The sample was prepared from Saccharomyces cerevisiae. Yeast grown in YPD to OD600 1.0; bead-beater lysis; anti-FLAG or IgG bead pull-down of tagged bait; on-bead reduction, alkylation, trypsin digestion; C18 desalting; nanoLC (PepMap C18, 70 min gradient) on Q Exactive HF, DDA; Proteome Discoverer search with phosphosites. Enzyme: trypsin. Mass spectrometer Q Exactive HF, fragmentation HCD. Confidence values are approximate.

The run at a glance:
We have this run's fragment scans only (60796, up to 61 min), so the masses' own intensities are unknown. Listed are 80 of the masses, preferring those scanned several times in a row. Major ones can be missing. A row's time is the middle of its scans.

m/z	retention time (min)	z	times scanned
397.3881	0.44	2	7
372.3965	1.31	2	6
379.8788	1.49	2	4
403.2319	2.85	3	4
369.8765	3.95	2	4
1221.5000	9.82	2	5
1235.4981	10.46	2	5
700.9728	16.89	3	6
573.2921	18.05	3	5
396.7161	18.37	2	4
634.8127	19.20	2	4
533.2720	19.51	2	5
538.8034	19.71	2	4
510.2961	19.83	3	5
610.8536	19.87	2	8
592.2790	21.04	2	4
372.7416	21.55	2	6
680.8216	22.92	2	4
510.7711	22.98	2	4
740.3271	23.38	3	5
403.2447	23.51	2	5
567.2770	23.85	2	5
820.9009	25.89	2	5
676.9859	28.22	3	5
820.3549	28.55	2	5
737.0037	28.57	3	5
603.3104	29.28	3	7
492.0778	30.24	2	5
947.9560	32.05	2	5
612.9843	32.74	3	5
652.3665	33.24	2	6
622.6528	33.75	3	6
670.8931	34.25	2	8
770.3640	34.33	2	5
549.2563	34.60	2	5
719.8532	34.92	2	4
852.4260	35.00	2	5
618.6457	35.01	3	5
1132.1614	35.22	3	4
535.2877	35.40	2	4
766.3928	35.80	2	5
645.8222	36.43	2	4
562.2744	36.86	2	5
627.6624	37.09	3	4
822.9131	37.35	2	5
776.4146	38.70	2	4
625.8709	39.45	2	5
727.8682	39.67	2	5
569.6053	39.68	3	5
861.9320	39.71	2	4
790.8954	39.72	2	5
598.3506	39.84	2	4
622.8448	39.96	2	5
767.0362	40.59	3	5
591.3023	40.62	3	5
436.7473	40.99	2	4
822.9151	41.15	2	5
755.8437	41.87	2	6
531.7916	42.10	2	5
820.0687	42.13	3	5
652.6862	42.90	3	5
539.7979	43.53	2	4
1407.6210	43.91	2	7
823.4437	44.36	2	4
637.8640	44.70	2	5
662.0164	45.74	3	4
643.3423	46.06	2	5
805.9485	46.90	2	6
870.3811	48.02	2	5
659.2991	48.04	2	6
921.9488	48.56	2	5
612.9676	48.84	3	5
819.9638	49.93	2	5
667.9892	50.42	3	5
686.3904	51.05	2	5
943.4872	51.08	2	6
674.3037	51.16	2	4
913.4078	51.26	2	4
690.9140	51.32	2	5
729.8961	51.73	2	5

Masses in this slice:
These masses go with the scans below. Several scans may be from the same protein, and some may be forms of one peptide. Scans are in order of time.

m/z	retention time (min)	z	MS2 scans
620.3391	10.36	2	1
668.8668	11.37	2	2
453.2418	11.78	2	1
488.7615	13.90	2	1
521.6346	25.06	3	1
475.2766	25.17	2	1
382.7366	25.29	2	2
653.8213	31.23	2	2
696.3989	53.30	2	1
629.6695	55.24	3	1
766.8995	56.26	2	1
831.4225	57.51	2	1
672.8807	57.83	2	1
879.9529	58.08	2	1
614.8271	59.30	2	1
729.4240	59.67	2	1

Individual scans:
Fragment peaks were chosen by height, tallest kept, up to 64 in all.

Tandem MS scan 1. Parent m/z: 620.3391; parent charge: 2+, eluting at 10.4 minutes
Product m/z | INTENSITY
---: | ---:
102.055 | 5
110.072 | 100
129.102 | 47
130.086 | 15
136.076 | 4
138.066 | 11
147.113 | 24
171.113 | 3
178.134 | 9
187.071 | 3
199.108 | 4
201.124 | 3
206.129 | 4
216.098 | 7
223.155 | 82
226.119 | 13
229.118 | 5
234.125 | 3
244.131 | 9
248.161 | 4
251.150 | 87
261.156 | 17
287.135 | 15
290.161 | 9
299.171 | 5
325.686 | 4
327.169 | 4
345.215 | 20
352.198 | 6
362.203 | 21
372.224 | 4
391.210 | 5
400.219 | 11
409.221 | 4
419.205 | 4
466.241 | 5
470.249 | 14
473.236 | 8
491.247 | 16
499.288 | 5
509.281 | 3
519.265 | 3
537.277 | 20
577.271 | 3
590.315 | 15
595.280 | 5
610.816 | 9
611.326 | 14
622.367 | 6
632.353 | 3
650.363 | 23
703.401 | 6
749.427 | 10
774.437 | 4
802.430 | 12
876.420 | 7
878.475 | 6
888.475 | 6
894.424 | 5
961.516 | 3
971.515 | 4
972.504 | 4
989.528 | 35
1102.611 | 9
What it could be: {"HLTNAIVETNK": "secure"}
Peak annotations:
- 102.055: immonium E
- 110.072: immonium H
- 129.102: y1-H2O
- 130.086: y1-NH3
- 147.113: y1
- 201.124: internal-VE-CO
- 216.098: internal-TN
- 223.155: a2
- 229.118: internal-VE
- 244.131: y2-NH3
- 251.150: b2
- 261.156: y2
- 287.135: internal-TNA
- 299.171: internal-NAI
- 325.686: b6++
- 352.198: b3
- 362.203: y3
- 400.219: internal-LTNA
- 466.241: b4
- 473.236: y4-H2O
- 491.247: y4
- 509.281: a5
- 519.265: b5-H2O
- 537.277: b5
- 590.315: y5
- 622.367: a6
- 632.353: b6-H2O
- 650.363: b6
- 703.401: y6
- 749.427: b7
- 774.437: y7
- 878.475: b8
- 888.475: y8
- 961.516: b9-H2O
- 971.515: y9-H2O
- 972.504: y9-NH3
- 989.528: y9
- 1102.611: y10

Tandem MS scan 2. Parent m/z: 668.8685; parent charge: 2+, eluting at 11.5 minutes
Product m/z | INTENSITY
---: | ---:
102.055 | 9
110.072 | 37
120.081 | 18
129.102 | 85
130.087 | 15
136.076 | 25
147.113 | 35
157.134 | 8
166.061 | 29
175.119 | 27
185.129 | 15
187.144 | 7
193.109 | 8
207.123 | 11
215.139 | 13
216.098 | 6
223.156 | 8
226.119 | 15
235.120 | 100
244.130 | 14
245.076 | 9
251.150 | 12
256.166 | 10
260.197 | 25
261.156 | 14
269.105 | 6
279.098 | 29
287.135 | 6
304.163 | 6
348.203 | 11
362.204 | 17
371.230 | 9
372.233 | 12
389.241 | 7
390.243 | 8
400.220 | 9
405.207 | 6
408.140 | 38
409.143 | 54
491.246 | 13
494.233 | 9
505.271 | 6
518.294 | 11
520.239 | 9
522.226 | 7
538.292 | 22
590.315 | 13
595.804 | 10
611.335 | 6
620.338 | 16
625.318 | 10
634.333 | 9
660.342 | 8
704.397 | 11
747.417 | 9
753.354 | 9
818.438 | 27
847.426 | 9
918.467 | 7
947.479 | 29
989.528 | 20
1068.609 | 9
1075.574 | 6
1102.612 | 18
Compared with scan 1, the neutral mass is about 97.06 Da heavier. The peaks in common include that scan's y1, y2, y3, y4, y5, y9 and y10. Shifted by that mass: that scan's b2 to 348.203 (b3 here), b5 to 634.333 (b6 here), b6 to 747.417 (b7 here).
What it could be: {"PHLTNAIVETNK": "probable"}
Peak annotations:
- 102.055: immonium E
- 110.072: immonium H
- 129.102: y1-H2O
- 130.087: y1-NH3
- 147.113: y1
- 207.123: a2
- 235.120: b2
- 244.130: y2-NH3
- 261.156: y2
- 287.135: internal-TNA
- 348.203: b3
- 362.204: y3
- 400.220: internal-LTNA
- 491.246: y4
- 590.315: y5
- 611.335: y11-H2O++
- 620.338: y11++
- 634.333: b6
- 747.417: b7
- 989.528: y9
- 1102.612: y10

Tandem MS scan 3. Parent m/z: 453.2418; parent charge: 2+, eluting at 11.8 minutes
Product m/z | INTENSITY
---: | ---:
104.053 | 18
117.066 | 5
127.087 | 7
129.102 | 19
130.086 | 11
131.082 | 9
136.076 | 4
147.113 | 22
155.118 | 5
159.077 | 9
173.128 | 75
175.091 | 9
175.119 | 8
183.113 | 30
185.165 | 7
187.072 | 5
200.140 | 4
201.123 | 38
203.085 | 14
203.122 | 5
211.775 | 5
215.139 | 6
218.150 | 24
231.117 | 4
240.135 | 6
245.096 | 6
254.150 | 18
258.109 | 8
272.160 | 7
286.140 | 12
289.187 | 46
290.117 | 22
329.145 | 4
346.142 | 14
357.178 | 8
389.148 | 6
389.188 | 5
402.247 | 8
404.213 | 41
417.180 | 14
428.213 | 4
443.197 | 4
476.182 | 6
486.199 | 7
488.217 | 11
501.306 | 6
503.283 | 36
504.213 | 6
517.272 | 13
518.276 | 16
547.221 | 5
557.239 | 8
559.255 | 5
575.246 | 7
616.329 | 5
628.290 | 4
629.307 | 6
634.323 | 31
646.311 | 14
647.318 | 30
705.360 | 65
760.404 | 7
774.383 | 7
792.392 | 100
What it could be: {"ISAMVDAAK": "secure"}
Peak annotations:
- 104.053: immonium M
- 129.102: y1-H2O
- 130.086: y1-NH3
- 131.082: internal-SA-CO
- 147.113: y1
- 159.077: internal-SA
- 173.128: a2
- 175.091: internal-AM-CO
- 183.113: b2-H2O
- 187.072: internal-DA
- 200.140: y2-H2O
- 201.123: b2
- 203.085: internal-AM
- 203.122: internal-MV-CO
- 218.150: y2
- 231.117: internal-MV
- 254.150: b3-H2O
- 258.109: internal-DAA
- 272.160: b3
- 286.140: internal-VDA
- 289.187: y3
- 290.117: internal-SAM
- 346.142: internal-MVD
- 357.178: internal-VDAA
- 389.188: internal-SAMV
- 404.213: y4
- 417.180: internal-AMVD
- 503.283: y5
- 634.323: y6
- 705.360: y7
- 774.383: y8-H2O
- 792.392: y8

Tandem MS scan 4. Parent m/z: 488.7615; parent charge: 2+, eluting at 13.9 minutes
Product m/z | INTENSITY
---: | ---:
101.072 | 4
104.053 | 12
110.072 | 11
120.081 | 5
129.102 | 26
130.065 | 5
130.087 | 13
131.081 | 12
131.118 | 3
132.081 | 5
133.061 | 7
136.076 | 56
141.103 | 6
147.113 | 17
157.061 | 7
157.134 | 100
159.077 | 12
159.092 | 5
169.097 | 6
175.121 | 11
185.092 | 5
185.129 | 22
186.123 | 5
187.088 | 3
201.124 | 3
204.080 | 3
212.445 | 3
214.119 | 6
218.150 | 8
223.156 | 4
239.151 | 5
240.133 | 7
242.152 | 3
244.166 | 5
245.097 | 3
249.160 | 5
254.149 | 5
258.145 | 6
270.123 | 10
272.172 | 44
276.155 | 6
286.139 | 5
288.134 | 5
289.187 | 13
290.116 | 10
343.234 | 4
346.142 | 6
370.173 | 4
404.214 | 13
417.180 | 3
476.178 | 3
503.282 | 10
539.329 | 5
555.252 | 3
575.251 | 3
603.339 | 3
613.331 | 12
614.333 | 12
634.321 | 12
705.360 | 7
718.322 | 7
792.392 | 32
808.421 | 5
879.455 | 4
Against scan 3, the neutral mass is about 71.04 Da heavier. Recurring here: that scan's y1, y2, y3, y4, y5, y6, y7 and y8.
What it could be: {"AISAMVDAAK": "secure"}
Peak annotations:
- 104.053: immonium M
- 129.102: y1-H2O
- 130.087: y1-NH3
- 131.081: internal-SA-CO
- 147.113: y1
- 157.134: a2
- 159.077: internal-SA
- 185.129: b2
- 201.124: y2-NH3
- 218.150: y2
- 244.166: a3
- 254.149: b3-H2O
- 286.139: internal-VDA
- 289.187: y3
- 290.116: internal-SAM
- 346.142: internal-MVD
- 404.214: y4
- 417.180: internal-AMVD
- 503.282: y5
- 634.321: y6
- 705.360: y7
- 792.392: y8

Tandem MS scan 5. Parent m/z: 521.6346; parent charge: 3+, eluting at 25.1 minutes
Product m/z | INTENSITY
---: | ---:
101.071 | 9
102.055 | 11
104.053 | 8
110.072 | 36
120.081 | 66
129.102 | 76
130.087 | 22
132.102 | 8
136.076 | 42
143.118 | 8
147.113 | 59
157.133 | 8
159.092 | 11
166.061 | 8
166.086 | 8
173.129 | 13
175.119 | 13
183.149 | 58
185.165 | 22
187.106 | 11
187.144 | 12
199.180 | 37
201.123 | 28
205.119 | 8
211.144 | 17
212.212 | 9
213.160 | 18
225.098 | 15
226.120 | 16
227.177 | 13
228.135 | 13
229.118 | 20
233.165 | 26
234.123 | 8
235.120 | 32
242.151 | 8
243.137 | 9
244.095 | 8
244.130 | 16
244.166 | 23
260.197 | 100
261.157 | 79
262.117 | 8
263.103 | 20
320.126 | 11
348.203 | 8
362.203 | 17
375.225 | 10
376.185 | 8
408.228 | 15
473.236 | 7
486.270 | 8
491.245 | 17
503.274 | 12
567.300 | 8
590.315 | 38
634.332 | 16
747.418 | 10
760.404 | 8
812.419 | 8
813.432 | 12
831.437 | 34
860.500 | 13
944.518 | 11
Against scan 2, this peptide measures about 226.16 Da heavier. Recurring here: that scan's y1, y2, y3, y4 and y5. Shifted by that mass: that scan's b6 to 860.500 (b8 here).
What it could be: {"LLPHLTNAIVETNK": "secure"}
Peak annotations:
- 102.055: immonium E
- 110.072: immonium H
- 129.102: y1-H2O
- 130.087: y1-NH3
- 147.113: y1
- 199.180: a2
- 227.177: b2
- 244.130: y2-NH3
- 261.157: y2
- 348.203: internal-LPH
- 362.203: y3
- 473.236: y4-H2O
- 486.270: y9-H2O++
- 491.245: y4
- 590.315: y5
- 634.332: internal-PHLTNA
- 860.500: b8

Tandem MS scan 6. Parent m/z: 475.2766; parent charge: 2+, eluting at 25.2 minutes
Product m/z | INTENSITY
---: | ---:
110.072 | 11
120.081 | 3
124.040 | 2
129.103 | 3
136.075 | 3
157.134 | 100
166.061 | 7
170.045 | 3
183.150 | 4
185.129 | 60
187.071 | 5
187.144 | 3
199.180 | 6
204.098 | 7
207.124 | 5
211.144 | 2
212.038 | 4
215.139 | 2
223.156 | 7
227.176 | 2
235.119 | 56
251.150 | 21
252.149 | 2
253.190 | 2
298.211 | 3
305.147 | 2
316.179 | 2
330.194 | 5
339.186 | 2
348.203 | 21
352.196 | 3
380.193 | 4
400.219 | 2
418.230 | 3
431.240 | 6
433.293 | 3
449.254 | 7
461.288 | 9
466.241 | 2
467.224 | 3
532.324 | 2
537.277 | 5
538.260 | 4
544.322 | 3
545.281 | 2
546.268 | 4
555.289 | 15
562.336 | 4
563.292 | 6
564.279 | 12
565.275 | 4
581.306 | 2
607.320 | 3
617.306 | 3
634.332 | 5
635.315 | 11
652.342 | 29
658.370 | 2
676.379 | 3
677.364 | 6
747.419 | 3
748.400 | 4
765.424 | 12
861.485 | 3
What it could be: {"ALLPHLTNA": "secure"}
Peak annotations:
- 110.072: immonium H
- 157.134: a2
- 183.150: internal-LP-CO
- 185.129: b2
- 187.071: y2-NH3
- 187.144: internal-LT-CO
- 199.180: internal-LL-CO
- 204.098: y2
- 207.124: internal-PH-CO
- 211.144: internal-LP
- 215.139: internal-LT
- 223.156: internal-HL-CO
- 227.176: internal-LL
- 235.119: internal-PH
- 251.150: internal-HL
- 298.211: b3
- 305.147: y3
- 348.203: internal-LPH
- 352.196: internal-HLT
- 400.219: y4-H2O
- 418.230: y4
- 449.254: internal-PHLT
- 461.288: internal-LLPH
- 466.241: internal-HLTN
- 532.324: b5
- 537.277: y5-H2O
- 538.260: y5-NH3
- 555.289: y5
- 563.292: internal-PHLTN
- 634.332: y6-H2O
- 635.315: y6-NH3
- 652.342: y6
- 747.419: y7-H2O
- 748.400: y7-NH3
- 765.424: y7
- 861.485: y8-NH3

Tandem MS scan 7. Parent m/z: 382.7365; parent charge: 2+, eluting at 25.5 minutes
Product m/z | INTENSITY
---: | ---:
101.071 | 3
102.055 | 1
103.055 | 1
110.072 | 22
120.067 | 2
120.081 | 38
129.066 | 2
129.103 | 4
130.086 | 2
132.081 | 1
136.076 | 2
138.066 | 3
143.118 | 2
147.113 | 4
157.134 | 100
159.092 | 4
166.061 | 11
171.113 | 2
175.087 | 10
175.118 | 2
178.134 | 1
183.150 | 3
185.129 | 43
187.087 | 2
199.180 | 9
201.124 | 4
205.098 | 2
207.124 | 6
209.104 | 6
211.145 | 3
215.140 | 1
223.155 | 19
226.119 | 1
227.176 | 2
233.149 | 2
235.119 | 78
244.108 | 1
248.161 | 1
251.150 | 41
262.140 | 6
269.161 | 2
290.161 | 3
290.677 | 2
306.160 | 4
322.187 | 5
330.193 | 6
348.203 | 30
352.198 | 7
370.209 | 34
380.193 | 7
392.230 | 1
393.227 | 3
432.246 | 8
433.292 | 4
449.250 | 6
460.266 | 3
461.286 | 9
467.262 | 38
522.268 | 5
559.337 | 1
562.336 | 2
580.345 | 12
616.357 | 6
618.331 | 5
Compared with scan 6, the neutral mass is about 185.08 Da lighter. Shared peaks include that scan's b2. Moved by the same mass: that scan's y3 to 120.067 (y1 here), y4 to 233.149 (y2 here), y5 to 370.209 (y3 here), y6 to 467.262 (y4 here), y7 to 580.345 (y5 here).
What it could be: {"ALLPHLT": "secure"}
Peak annotations:
- 102.055: y1-H2O
- 110.072: immonium H
- 120.067: y1
- 157.134: a2
- 183.150: internal-LP-CO
- 185.129: b2
- 199.180: internal-LL-CO
- 207.124: internal-PH-CO
- 211.145: internal-LP
- 215.140: y2-H2O
- 223.155: internal-HL-CO
- 227.176: internal-LL
- 233.149: y2
- 235.119: internal-PH
- 251.150: internal-HL
- 290.677: y5++
- 348.203: internal-LPH
- 352.198: y3-H2O
- 370.209: y3
- 449.250: y4-H2O
- 461.286: internal-LLPH
- 467.262: y4
- 562.336: y5-H2O
- 580.345: y5

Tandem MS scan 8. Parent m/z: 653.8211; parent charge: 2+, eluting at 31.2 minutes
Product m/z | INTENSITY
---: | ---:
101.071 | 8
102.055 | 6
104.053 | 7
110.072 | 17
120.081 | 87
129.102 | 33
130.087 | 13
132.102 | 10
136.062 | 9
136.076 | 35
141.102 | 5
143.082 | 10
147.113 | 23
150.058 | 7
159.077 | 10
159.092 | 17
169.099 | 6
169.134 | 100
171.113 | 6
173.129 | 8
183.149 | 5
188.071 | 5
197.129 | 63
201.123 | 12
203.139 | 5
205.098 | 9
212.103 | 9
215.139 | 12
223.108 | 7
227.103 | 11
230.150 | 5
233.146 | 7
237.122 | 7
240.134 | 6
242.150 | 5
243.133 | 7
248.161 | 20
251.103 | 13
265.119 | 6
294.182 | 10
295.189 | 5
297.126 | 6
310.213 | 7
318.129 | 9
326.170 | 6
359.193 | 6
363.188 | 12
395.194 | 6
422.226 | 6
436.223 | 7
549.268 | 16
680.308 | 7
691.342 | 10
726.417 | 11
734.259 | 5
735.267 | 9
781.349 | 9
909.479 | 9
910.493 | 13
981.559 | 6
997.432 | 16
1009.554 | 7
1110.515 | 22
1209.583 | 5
What it could be: {"PVLSETMWDTK": "secure"}
Peak annotations:
- 102.055: immonium E
- 104.053: immonium M
- 129.102: y1-H2O
- 130.087: y1-NH3
- 147.113: y1
- 159.092: immonium W
- 169.134: a2
- 197.129: b2
- 230.150: y2-H2O
- 248.161: y2
- 310.213: b3
- 318.129: internal-SET
- 363.188: y3
- 549.268: y4
- 680.308: y5
- 781.349: y6
- 997.432: y8
- 1110.515: y9
- 1209.583: y10

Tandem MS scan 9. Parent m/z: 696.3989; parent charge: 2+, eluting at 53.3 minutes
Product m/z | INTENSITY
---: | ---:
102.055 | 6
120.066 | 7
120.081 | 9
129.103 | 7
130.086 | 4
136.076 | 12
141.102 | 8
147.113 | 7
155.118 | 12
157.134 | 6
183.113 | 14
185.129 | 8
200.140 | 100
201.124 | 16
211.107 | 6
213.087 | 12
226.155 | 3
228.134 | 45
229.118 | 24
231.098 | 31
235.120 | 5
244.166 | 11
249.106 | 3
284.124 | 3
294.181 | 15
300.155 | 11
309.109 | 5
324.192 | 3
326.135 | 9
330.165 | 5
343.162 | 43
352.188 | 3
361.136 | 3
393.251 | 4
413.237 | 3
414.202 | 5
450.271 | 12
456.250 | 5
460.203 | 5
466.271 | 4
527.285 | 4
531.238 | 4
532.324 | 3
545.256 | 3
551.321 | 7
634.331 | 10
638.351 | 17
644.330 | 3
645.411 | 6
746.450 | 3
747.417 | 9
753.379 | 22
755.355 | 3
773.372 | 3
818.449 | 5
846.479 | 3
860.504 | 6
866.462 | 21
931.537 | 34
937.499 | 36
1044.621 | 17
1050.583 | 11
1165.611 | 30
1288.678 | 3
What it could be: {"ALLPHLTNAIVET": "secure"}
Peak annotations:
- 102.055: y1-H2O
- 120.066: y1
- 157.134: a2
- 185.129: b2
- 231.098: y2-H2O
- 249.106: y2
- 330.165: y3-H2O
- 466.271: b9++
- 532.324: b5
- 645.411: b6
- 746.450: b7
- 860.504: b8
- 931.537: b9
- 1044.621: b10

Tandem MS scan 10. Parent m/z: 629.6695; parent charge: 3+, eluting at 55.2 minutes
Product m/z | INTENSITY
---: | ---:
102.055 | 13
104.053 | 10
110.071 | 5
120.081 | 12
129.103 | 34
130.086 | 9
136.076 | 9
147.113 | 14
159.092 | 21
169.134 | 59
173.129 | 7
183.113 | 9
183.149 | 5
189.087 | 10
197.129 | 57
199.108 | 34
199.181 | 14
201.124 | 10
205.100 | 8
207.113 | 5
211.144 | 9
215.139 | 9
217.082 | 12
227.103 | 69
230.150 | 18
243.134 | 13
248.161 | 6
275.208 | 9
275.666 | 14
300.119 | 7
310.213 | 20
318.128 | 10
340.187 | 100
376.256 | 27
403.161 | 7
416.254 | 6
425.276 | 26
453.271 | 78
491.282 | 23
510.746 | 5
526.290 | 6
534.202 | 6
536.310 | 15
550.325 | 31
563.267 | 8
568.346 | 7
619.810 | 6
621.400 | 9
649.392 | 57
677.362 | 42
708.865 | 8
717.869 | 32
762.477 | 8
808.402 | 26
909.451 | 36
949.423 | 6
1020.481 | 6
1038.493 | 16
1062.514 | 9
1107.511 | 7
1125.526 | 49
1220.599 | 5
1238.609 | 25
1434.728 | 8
What it could be: {"PELIPVLSETMWDTKK": "secure"}
Peak annotations:
- 102.055: immonium E
- 104.053: immonium M
- 129.103: y1-H2O
- 130.086: y1-NH3
- 147.113: y1
- 159.092: immonium W
- 169.134: internal-PV-CO
- 173.129: internal-LS-CO
- 183.113: internal-LS-H2O
- 183.149: internal-IP-CO
- 189.087: internal-SE-CO
- 197.129: internal-PV
- 199.108: a2
- 201.124: internal-LS
- 211.144: internal-IP
- 215.139: internal-EL-CO
- 217.082: internal-SE
- 227.103: b2
- 230.150: internal-TK
- 243.134: internal-EL
- 275.208: y2
- 310.213: internal-IPV
- 318.128: internal-MW
- 340.187: b3
- 376.256: y3
- 403.161: internal-WDT
- 425.276: a4
- 453.271: b4
- 491.282: y4
- 510.746: y8-H2O++
- 526.290: internal-PVLSE
- 534.202: internal-TMWD
- 550.325: b5
- 563.267: y9++
- 619.810: y10++
- 621.400: a6
- 649.392: b6
- 677.362: y5
- 708.865: y12-H2O++
- 717.869: y12++
- 762.477: b7
- 808.402: y6
- 909.451: y7
- 1020.481: y8-H2O
- 1038.493: y8
- 1107.511: y9-H2O
- 1125.526: y9
- 1220.599: y10-H2O
- 1238.609: y10
- 1434.728: y12

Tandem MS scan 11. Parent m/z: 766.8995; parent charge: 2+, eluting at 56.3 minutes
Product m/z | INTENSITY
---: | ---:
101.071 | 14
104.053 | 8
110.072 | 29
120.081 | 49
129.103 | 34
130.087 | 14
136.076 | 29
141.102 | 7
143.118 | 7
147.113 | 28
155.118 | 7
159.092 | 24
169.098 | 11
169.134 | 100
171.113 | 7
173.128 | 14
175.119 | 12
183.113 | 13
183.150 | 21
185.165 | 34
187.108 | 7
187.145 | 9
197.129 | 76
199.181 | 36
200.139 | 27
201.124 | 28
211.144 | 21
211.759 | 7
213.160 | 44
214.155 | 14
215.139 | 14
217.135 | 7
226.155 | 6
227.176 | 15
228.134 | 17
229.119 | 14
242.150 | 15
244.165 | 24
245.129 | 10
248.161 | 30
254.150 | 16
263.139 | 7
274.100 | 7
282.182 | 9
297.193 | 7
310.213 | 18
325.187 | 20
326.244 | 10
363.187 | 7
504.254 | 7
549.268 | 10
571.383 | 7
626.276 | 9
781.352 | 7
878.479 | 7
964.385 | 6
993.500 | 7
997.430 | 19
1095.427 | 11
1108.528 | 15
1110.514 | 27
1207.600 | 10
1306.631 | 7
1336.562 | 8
Compared with scan 8, this peptide measures about 226.16 Da heavier. Recurring here: that scan's y1, y2, y3, y4, y6, y8 and y9.
What it could be: {"LIPVLSETMWDTK": "probable"}
Peak annotations:
- 104.053: immonium M
- 129.103: y1-H2O
- 130.087: y1-NH3
- 147.113: y1
- 159.092: immonium W
- 199.181: a2
- 227.176: b2
- 248.161: y2
- 310.213: internal-IPV
- 363.187: y3
- 549.268: y4
- 781.352: y6
- 997.430: y8
- 1110.514: y9
- 1306.631: y11

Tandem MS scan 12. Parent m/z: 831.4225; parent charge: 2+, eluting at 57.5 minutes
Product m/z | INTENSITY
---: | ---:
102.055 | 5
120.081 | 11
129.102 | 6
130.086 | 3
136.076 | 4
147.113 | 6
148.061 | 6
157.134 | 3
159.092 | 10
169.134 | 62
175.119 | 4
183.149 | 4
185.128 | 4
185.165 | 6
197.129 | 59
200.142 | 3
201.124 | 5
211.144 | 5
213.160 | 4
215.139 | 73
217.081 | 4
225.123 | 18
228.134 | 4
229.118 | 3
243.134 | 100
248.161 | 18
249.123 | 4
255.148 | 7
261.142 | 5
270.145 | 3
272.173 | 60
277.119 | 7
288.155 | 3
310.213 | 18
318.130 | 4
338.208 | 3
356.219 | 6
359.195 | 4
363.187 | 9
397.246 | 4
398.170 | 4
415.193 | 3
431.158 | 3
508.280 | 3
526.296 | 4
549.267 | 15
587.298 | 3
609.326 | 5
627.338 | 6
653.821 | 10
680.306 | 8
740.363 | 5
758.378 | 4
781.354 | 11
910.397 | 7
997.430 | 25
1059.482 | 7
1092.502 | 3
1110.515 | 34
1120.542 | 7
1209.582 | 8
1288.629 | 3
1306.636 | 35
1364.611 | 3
Compared with scan 11, the neutral mass is about 129.05 Da heavier. The peaks in common include scan 11's y1, y2, y3, y4, y6, y8, y9 and y11. Shifted by that mass: scan 11's b2 to 356.219 (b3 here).
What it could be: {"ELIPVLSETMWDTK": "secure"}
Peak annotations:
- 102.055: a1
- 129.102: y1-H2O
- 130.086: y1-NH3
- 147.113: y1
- 159.092: immonium W
- 169.134: internal-PV-CO
- 183.149: internal-IP-CO
- 185.165: internal-VL-CO
- 197.129: internal-PV
- 201.124: internal-LS
- 211.144: internal-IP
- 213.160: internal-VL
- 215.139: a2
- 217.081: internal-SE
- 225.123: b2-H2O
- 243.134: b2
- 248.161: y2
- 310.213: internal-IPV
- 318.130: internal-MW
- 338.208: b3-H2O
- 356.219: b3
- 363.187: y3
- 397.246: internal-PVLS
- 549.267: y4
- 627.338: internal-PVLSET
- 653.821: y11++
- 680.306: y5
- 781.354: y6
- 910.397: y7
- 997.430: y8
- 1092.502: y9-H2O
- 1110.515: y9
- 1209.582: y10
- 1288.629: y11-H2O
- 1306.636: y11

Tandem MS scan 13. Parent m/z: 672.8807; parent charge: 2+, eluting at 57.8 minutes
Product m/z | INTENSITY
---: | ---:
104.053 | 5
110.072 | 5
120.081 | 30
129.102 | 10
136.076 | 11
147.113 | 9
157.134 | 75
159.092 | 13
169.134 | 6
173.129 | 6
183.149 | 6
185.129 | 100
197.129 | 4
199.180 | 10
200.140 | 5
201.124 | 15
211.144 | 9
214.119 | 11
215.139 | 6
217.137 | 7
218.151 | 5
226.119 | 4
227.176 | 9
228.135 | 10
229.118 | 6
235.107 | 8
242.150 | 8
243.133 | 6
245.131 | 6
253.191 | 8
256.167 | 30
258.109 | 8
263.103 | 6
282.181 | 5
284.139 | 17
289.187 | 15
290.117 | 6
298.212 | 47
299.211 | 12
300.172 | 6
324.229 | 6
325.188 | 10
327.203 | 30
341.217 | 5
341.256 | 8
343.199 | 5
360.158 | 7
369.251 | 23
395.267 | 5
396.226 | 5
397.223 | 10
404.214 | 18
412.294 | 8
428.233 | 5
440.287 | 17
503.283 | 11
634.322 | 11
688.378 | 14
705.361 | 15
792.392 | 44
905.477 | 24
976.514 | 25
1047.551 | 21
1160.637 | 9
Compared with scan 4, the neutral mass is about 368.24 Da heavier. Shared peaks include that scan's y1, y2, y3, y4, y5, y6, y7 and y8.
What it could be: {"AILAAISAMVDAAK": "secure"}
Peak annotations:
- 104.053: immonium M
- 129.102: y1-H2O
- 147.113: y1
- 157.134: a2
- 185.129: b2
- 199.180: internal-IL-CO
- 200.140: y2-H2O
- 201.124: y2-NH3
- 218.151: y2
- 227.176: internal-IL
- 256.167: internal-LAA
- 258.109: internal-DAA
- 289.187: y3
- 290.117: internal-SAM
- 298.212: b3
- 341.256: a4
- 343.199: internal-AAIS
- 369.251: b4
- 404.214: y4
- 412.294: a5
- 440.287: b5
- 503.283: y5
- 634.322: y6
- 705.361: y7
- 792.392: y8
- 905.477: y9
- 976.514: y10
- 1047.551: y11
- 1160.637: y12

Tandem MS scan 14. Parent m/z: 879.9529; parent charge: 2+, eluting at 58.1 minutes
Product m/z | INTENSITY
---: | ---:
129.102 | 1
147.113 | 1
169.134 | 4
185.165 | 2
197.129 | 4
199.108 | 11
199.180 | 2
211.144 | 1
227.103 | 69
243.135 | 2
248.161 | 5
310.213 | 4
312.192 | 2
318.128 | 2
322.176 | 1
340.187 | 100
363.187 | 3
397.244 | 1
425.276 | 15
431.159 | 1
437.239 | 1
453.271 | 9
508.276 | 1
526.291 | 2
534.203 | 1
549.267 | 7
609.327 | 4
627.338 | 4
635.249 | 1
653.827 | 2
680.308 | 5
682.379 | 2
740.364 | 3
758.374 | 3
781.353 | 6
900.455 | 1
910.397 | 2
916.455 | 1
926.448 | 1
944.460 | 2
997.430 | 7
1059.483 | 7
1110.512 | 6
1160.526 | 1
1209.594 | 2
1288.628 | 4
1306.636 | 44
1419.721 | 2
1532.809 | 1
Relative to scan 12, this peptide measures about 97.06 Da heavier. Recurring here: scan 12's y4, y5, y6, y7, y8, y9, y11 and y11++. Moved by the same mass: that scan's b2 to 340.187 (b3 here), b3 to 453.271 (b4 here).
What it could be: {"PELIPVLSETMWDTK": "secure"}
Peak annotations:
- 129.102: y1-H2O
- 147.113: y1
- 169.134: internal-PV-CO
- 197.129: internal-PV
- 199.108: a2
- 211.144: internal-IP
- 227.103: b2
- 243.135: internal-EL
- 248.161: y2
- 310.213: internal-IPV
- 312.192: a3
- 318.128: internal-MW
- 322.176: b3-H2O
- 340.187: b3
- 363.187: y3
- 397.244: internal-PVLS
- 425.276: a4
- 453.271: b4
- 526.291: internal-PVLSE
- 534.203: internal-TMWD
- 549.267: y4
- 627.338: internal-PVLSET
- 653.827: y11++
- 680.308: y5
- 781.353: y6
- 910.397: y7
- 997.430: y8
- 1110.512: y9
- 1288.628: y11-H2O
- 1306.636: y11
- 1419.721: y12
- 1532.809: y13

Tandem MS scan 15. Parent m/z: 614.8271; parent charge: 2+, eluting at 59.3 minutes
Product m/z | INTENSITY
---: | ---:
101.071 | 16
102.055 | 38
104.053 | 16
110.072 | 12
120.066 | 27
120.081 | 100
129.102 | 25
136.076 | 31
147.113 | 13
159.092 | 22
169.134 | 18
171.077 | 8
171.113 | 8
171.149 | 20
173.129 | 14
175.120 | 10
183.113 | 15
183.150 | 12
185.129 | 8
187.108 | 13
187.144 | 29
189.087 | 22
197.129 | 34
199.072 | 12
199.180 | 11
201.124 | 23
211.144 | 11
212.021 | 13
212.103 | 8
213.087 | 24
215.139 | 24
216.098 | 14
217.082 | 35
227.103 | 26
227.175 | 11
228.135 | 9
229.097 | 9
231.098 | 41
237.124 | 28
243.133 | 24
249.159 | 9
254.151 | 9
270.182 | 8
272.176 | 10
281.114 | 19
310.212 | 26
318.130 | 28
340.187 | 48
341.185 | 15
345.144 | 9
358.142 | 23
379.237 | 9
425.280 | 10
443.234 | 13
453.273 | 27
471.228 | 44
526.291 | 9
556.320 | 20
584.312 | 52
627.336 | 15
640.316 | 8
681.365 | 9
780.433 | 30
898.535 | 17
What it could be: {"MPELIPVLSET": "secure"}
Peak annotations:
- 102.055: y1-H2O
- 104.053: immonium M
- 120.066: y1
- 231.098: y2-H2O
- 310.212: internal-IPV
- 318.130: y3-H2O
- 340.187: internal-PEL
- 358.142: b3
- 443.234: a4
- 453.273: internal-PELI
- 471.228: b4
- 526.291: internal-PVLSE
- 556.320: a5
- 584.312: b5
- 627.336: y6-H2O
- 681.365: b6
- 780.433: b7

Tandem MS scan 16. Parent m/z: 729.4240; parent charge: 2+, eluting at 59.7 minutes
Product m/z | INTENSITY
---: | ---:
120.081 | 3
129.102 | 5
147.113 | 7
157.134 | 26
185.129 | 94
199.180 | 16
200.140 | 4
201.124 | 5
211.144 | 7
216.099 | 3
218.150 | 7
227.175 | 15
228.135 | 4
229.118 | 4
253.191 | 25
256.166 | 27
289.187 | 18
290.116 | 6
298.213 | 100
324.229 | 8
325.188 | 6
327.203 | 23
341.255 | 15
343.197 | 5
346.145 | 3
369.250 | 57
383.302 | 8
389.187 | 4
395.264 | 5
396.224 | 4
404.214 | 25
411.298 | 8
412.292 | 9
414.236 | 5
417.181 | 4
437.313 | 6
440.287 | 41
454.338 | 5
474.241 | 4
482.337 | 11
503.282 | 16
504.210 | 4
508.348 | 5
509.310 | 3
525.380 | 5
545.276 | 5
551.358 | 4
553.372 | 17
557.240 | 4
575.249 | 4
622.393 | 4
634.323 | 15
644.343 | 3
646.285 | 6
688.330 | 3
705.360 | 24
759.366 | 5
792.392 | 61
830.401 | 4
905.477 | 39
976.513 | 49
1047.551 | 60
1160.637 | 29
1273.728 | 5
Compared with scan 13, this peptide measures about 113.09 Da heavier. Recurring here: that scan's y5, y6, y7, y8, y9, y10, y11 and y12. Shifted by that mass: that scan's b2 to 298.213 (b3 here), b3 to 411.298 (b4 here), b4 to 482.337 (b5 here), b5 to 553.372 (b6 here).
What it could be: {"IAILAAISAMVDAAK": "secure"}
Peak annotations:
- 129.102: y1-H2O
- 147.113: y1
- 157.134: a2
- 185.129: b2
- 199.180: internal-IL-CO
- 200.140: y2-H2O
- 201.124: y2-NH3
- 218.150: y2
- 227.175: internal-IL
- 256.166: internal-LAA
- 289.187: y3
- 290.116: internal-SAM
- 298.213: b3
- 343.197: internal-AAIS
- 346.145: internal-MVD
- 369.250: internal-AILA
- 383.302: a4
- 389.187: internal-SAMV
- 404.214: y4
- 411.298: b4
- 417.181: internal-AMVD
- 454.338: a5
- 482.337: b5
- 503.282: y5
- 525.380: a6
- 553.372: b6
- 634.323: y6
- 688.330: y7-NH3
- 705.360: y7
- 792.392: y8
- 905.477: y9
- 976.513: y10
- 1047.551: y11
- 1160.637: y12
- 1273.728: y13

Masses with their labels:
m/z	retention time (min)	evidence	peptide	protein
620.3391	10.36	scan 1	HLTNAIVETNK	YEF3
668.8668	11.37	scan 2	PHLTNAIVETNK	YEF3
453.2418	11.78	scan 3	ISAMVDAAK	YEF3
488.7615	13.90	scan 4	AISAMVDAAK	YEF3
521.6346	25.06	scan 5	LLPHLTNAIVETNK	YEF3
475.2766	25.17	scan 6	ALLPHLTNA	YEF3
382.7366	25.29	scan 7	ALLPHLT	YEF3
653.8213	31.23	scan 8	PVLSETMWDTK	YEF3
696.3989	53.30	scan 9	ALLPHLTNAIVET	YEF3
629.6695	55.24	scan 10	PELIPVLSETMWDTKK	YEF3
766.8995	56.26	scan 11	LIPVLSETMWDTK	YEF3
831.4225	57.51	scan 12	ELIPVLSETMWDTK	YEF3
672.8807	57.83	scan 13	AILAAISAMVDAAK	YEF3
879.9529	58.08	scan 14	PELIPVLSETMWDTK	YEF3
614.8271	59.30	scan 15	MPELIPVLSET	YEF3
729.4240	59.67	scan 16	IAILAAISAMVDAAK	YEF3

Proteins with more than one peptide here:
- Scans 1, 2, 3, 4, 5, 6, 7, 8, 9, 10, 11, 12, 13, 14, 15 and 16: 16 peptides of Elongation factor 3A (YEF3, P16521). These scans cover residues 128-142, 147-161 and 168-184 of its 1044 residues.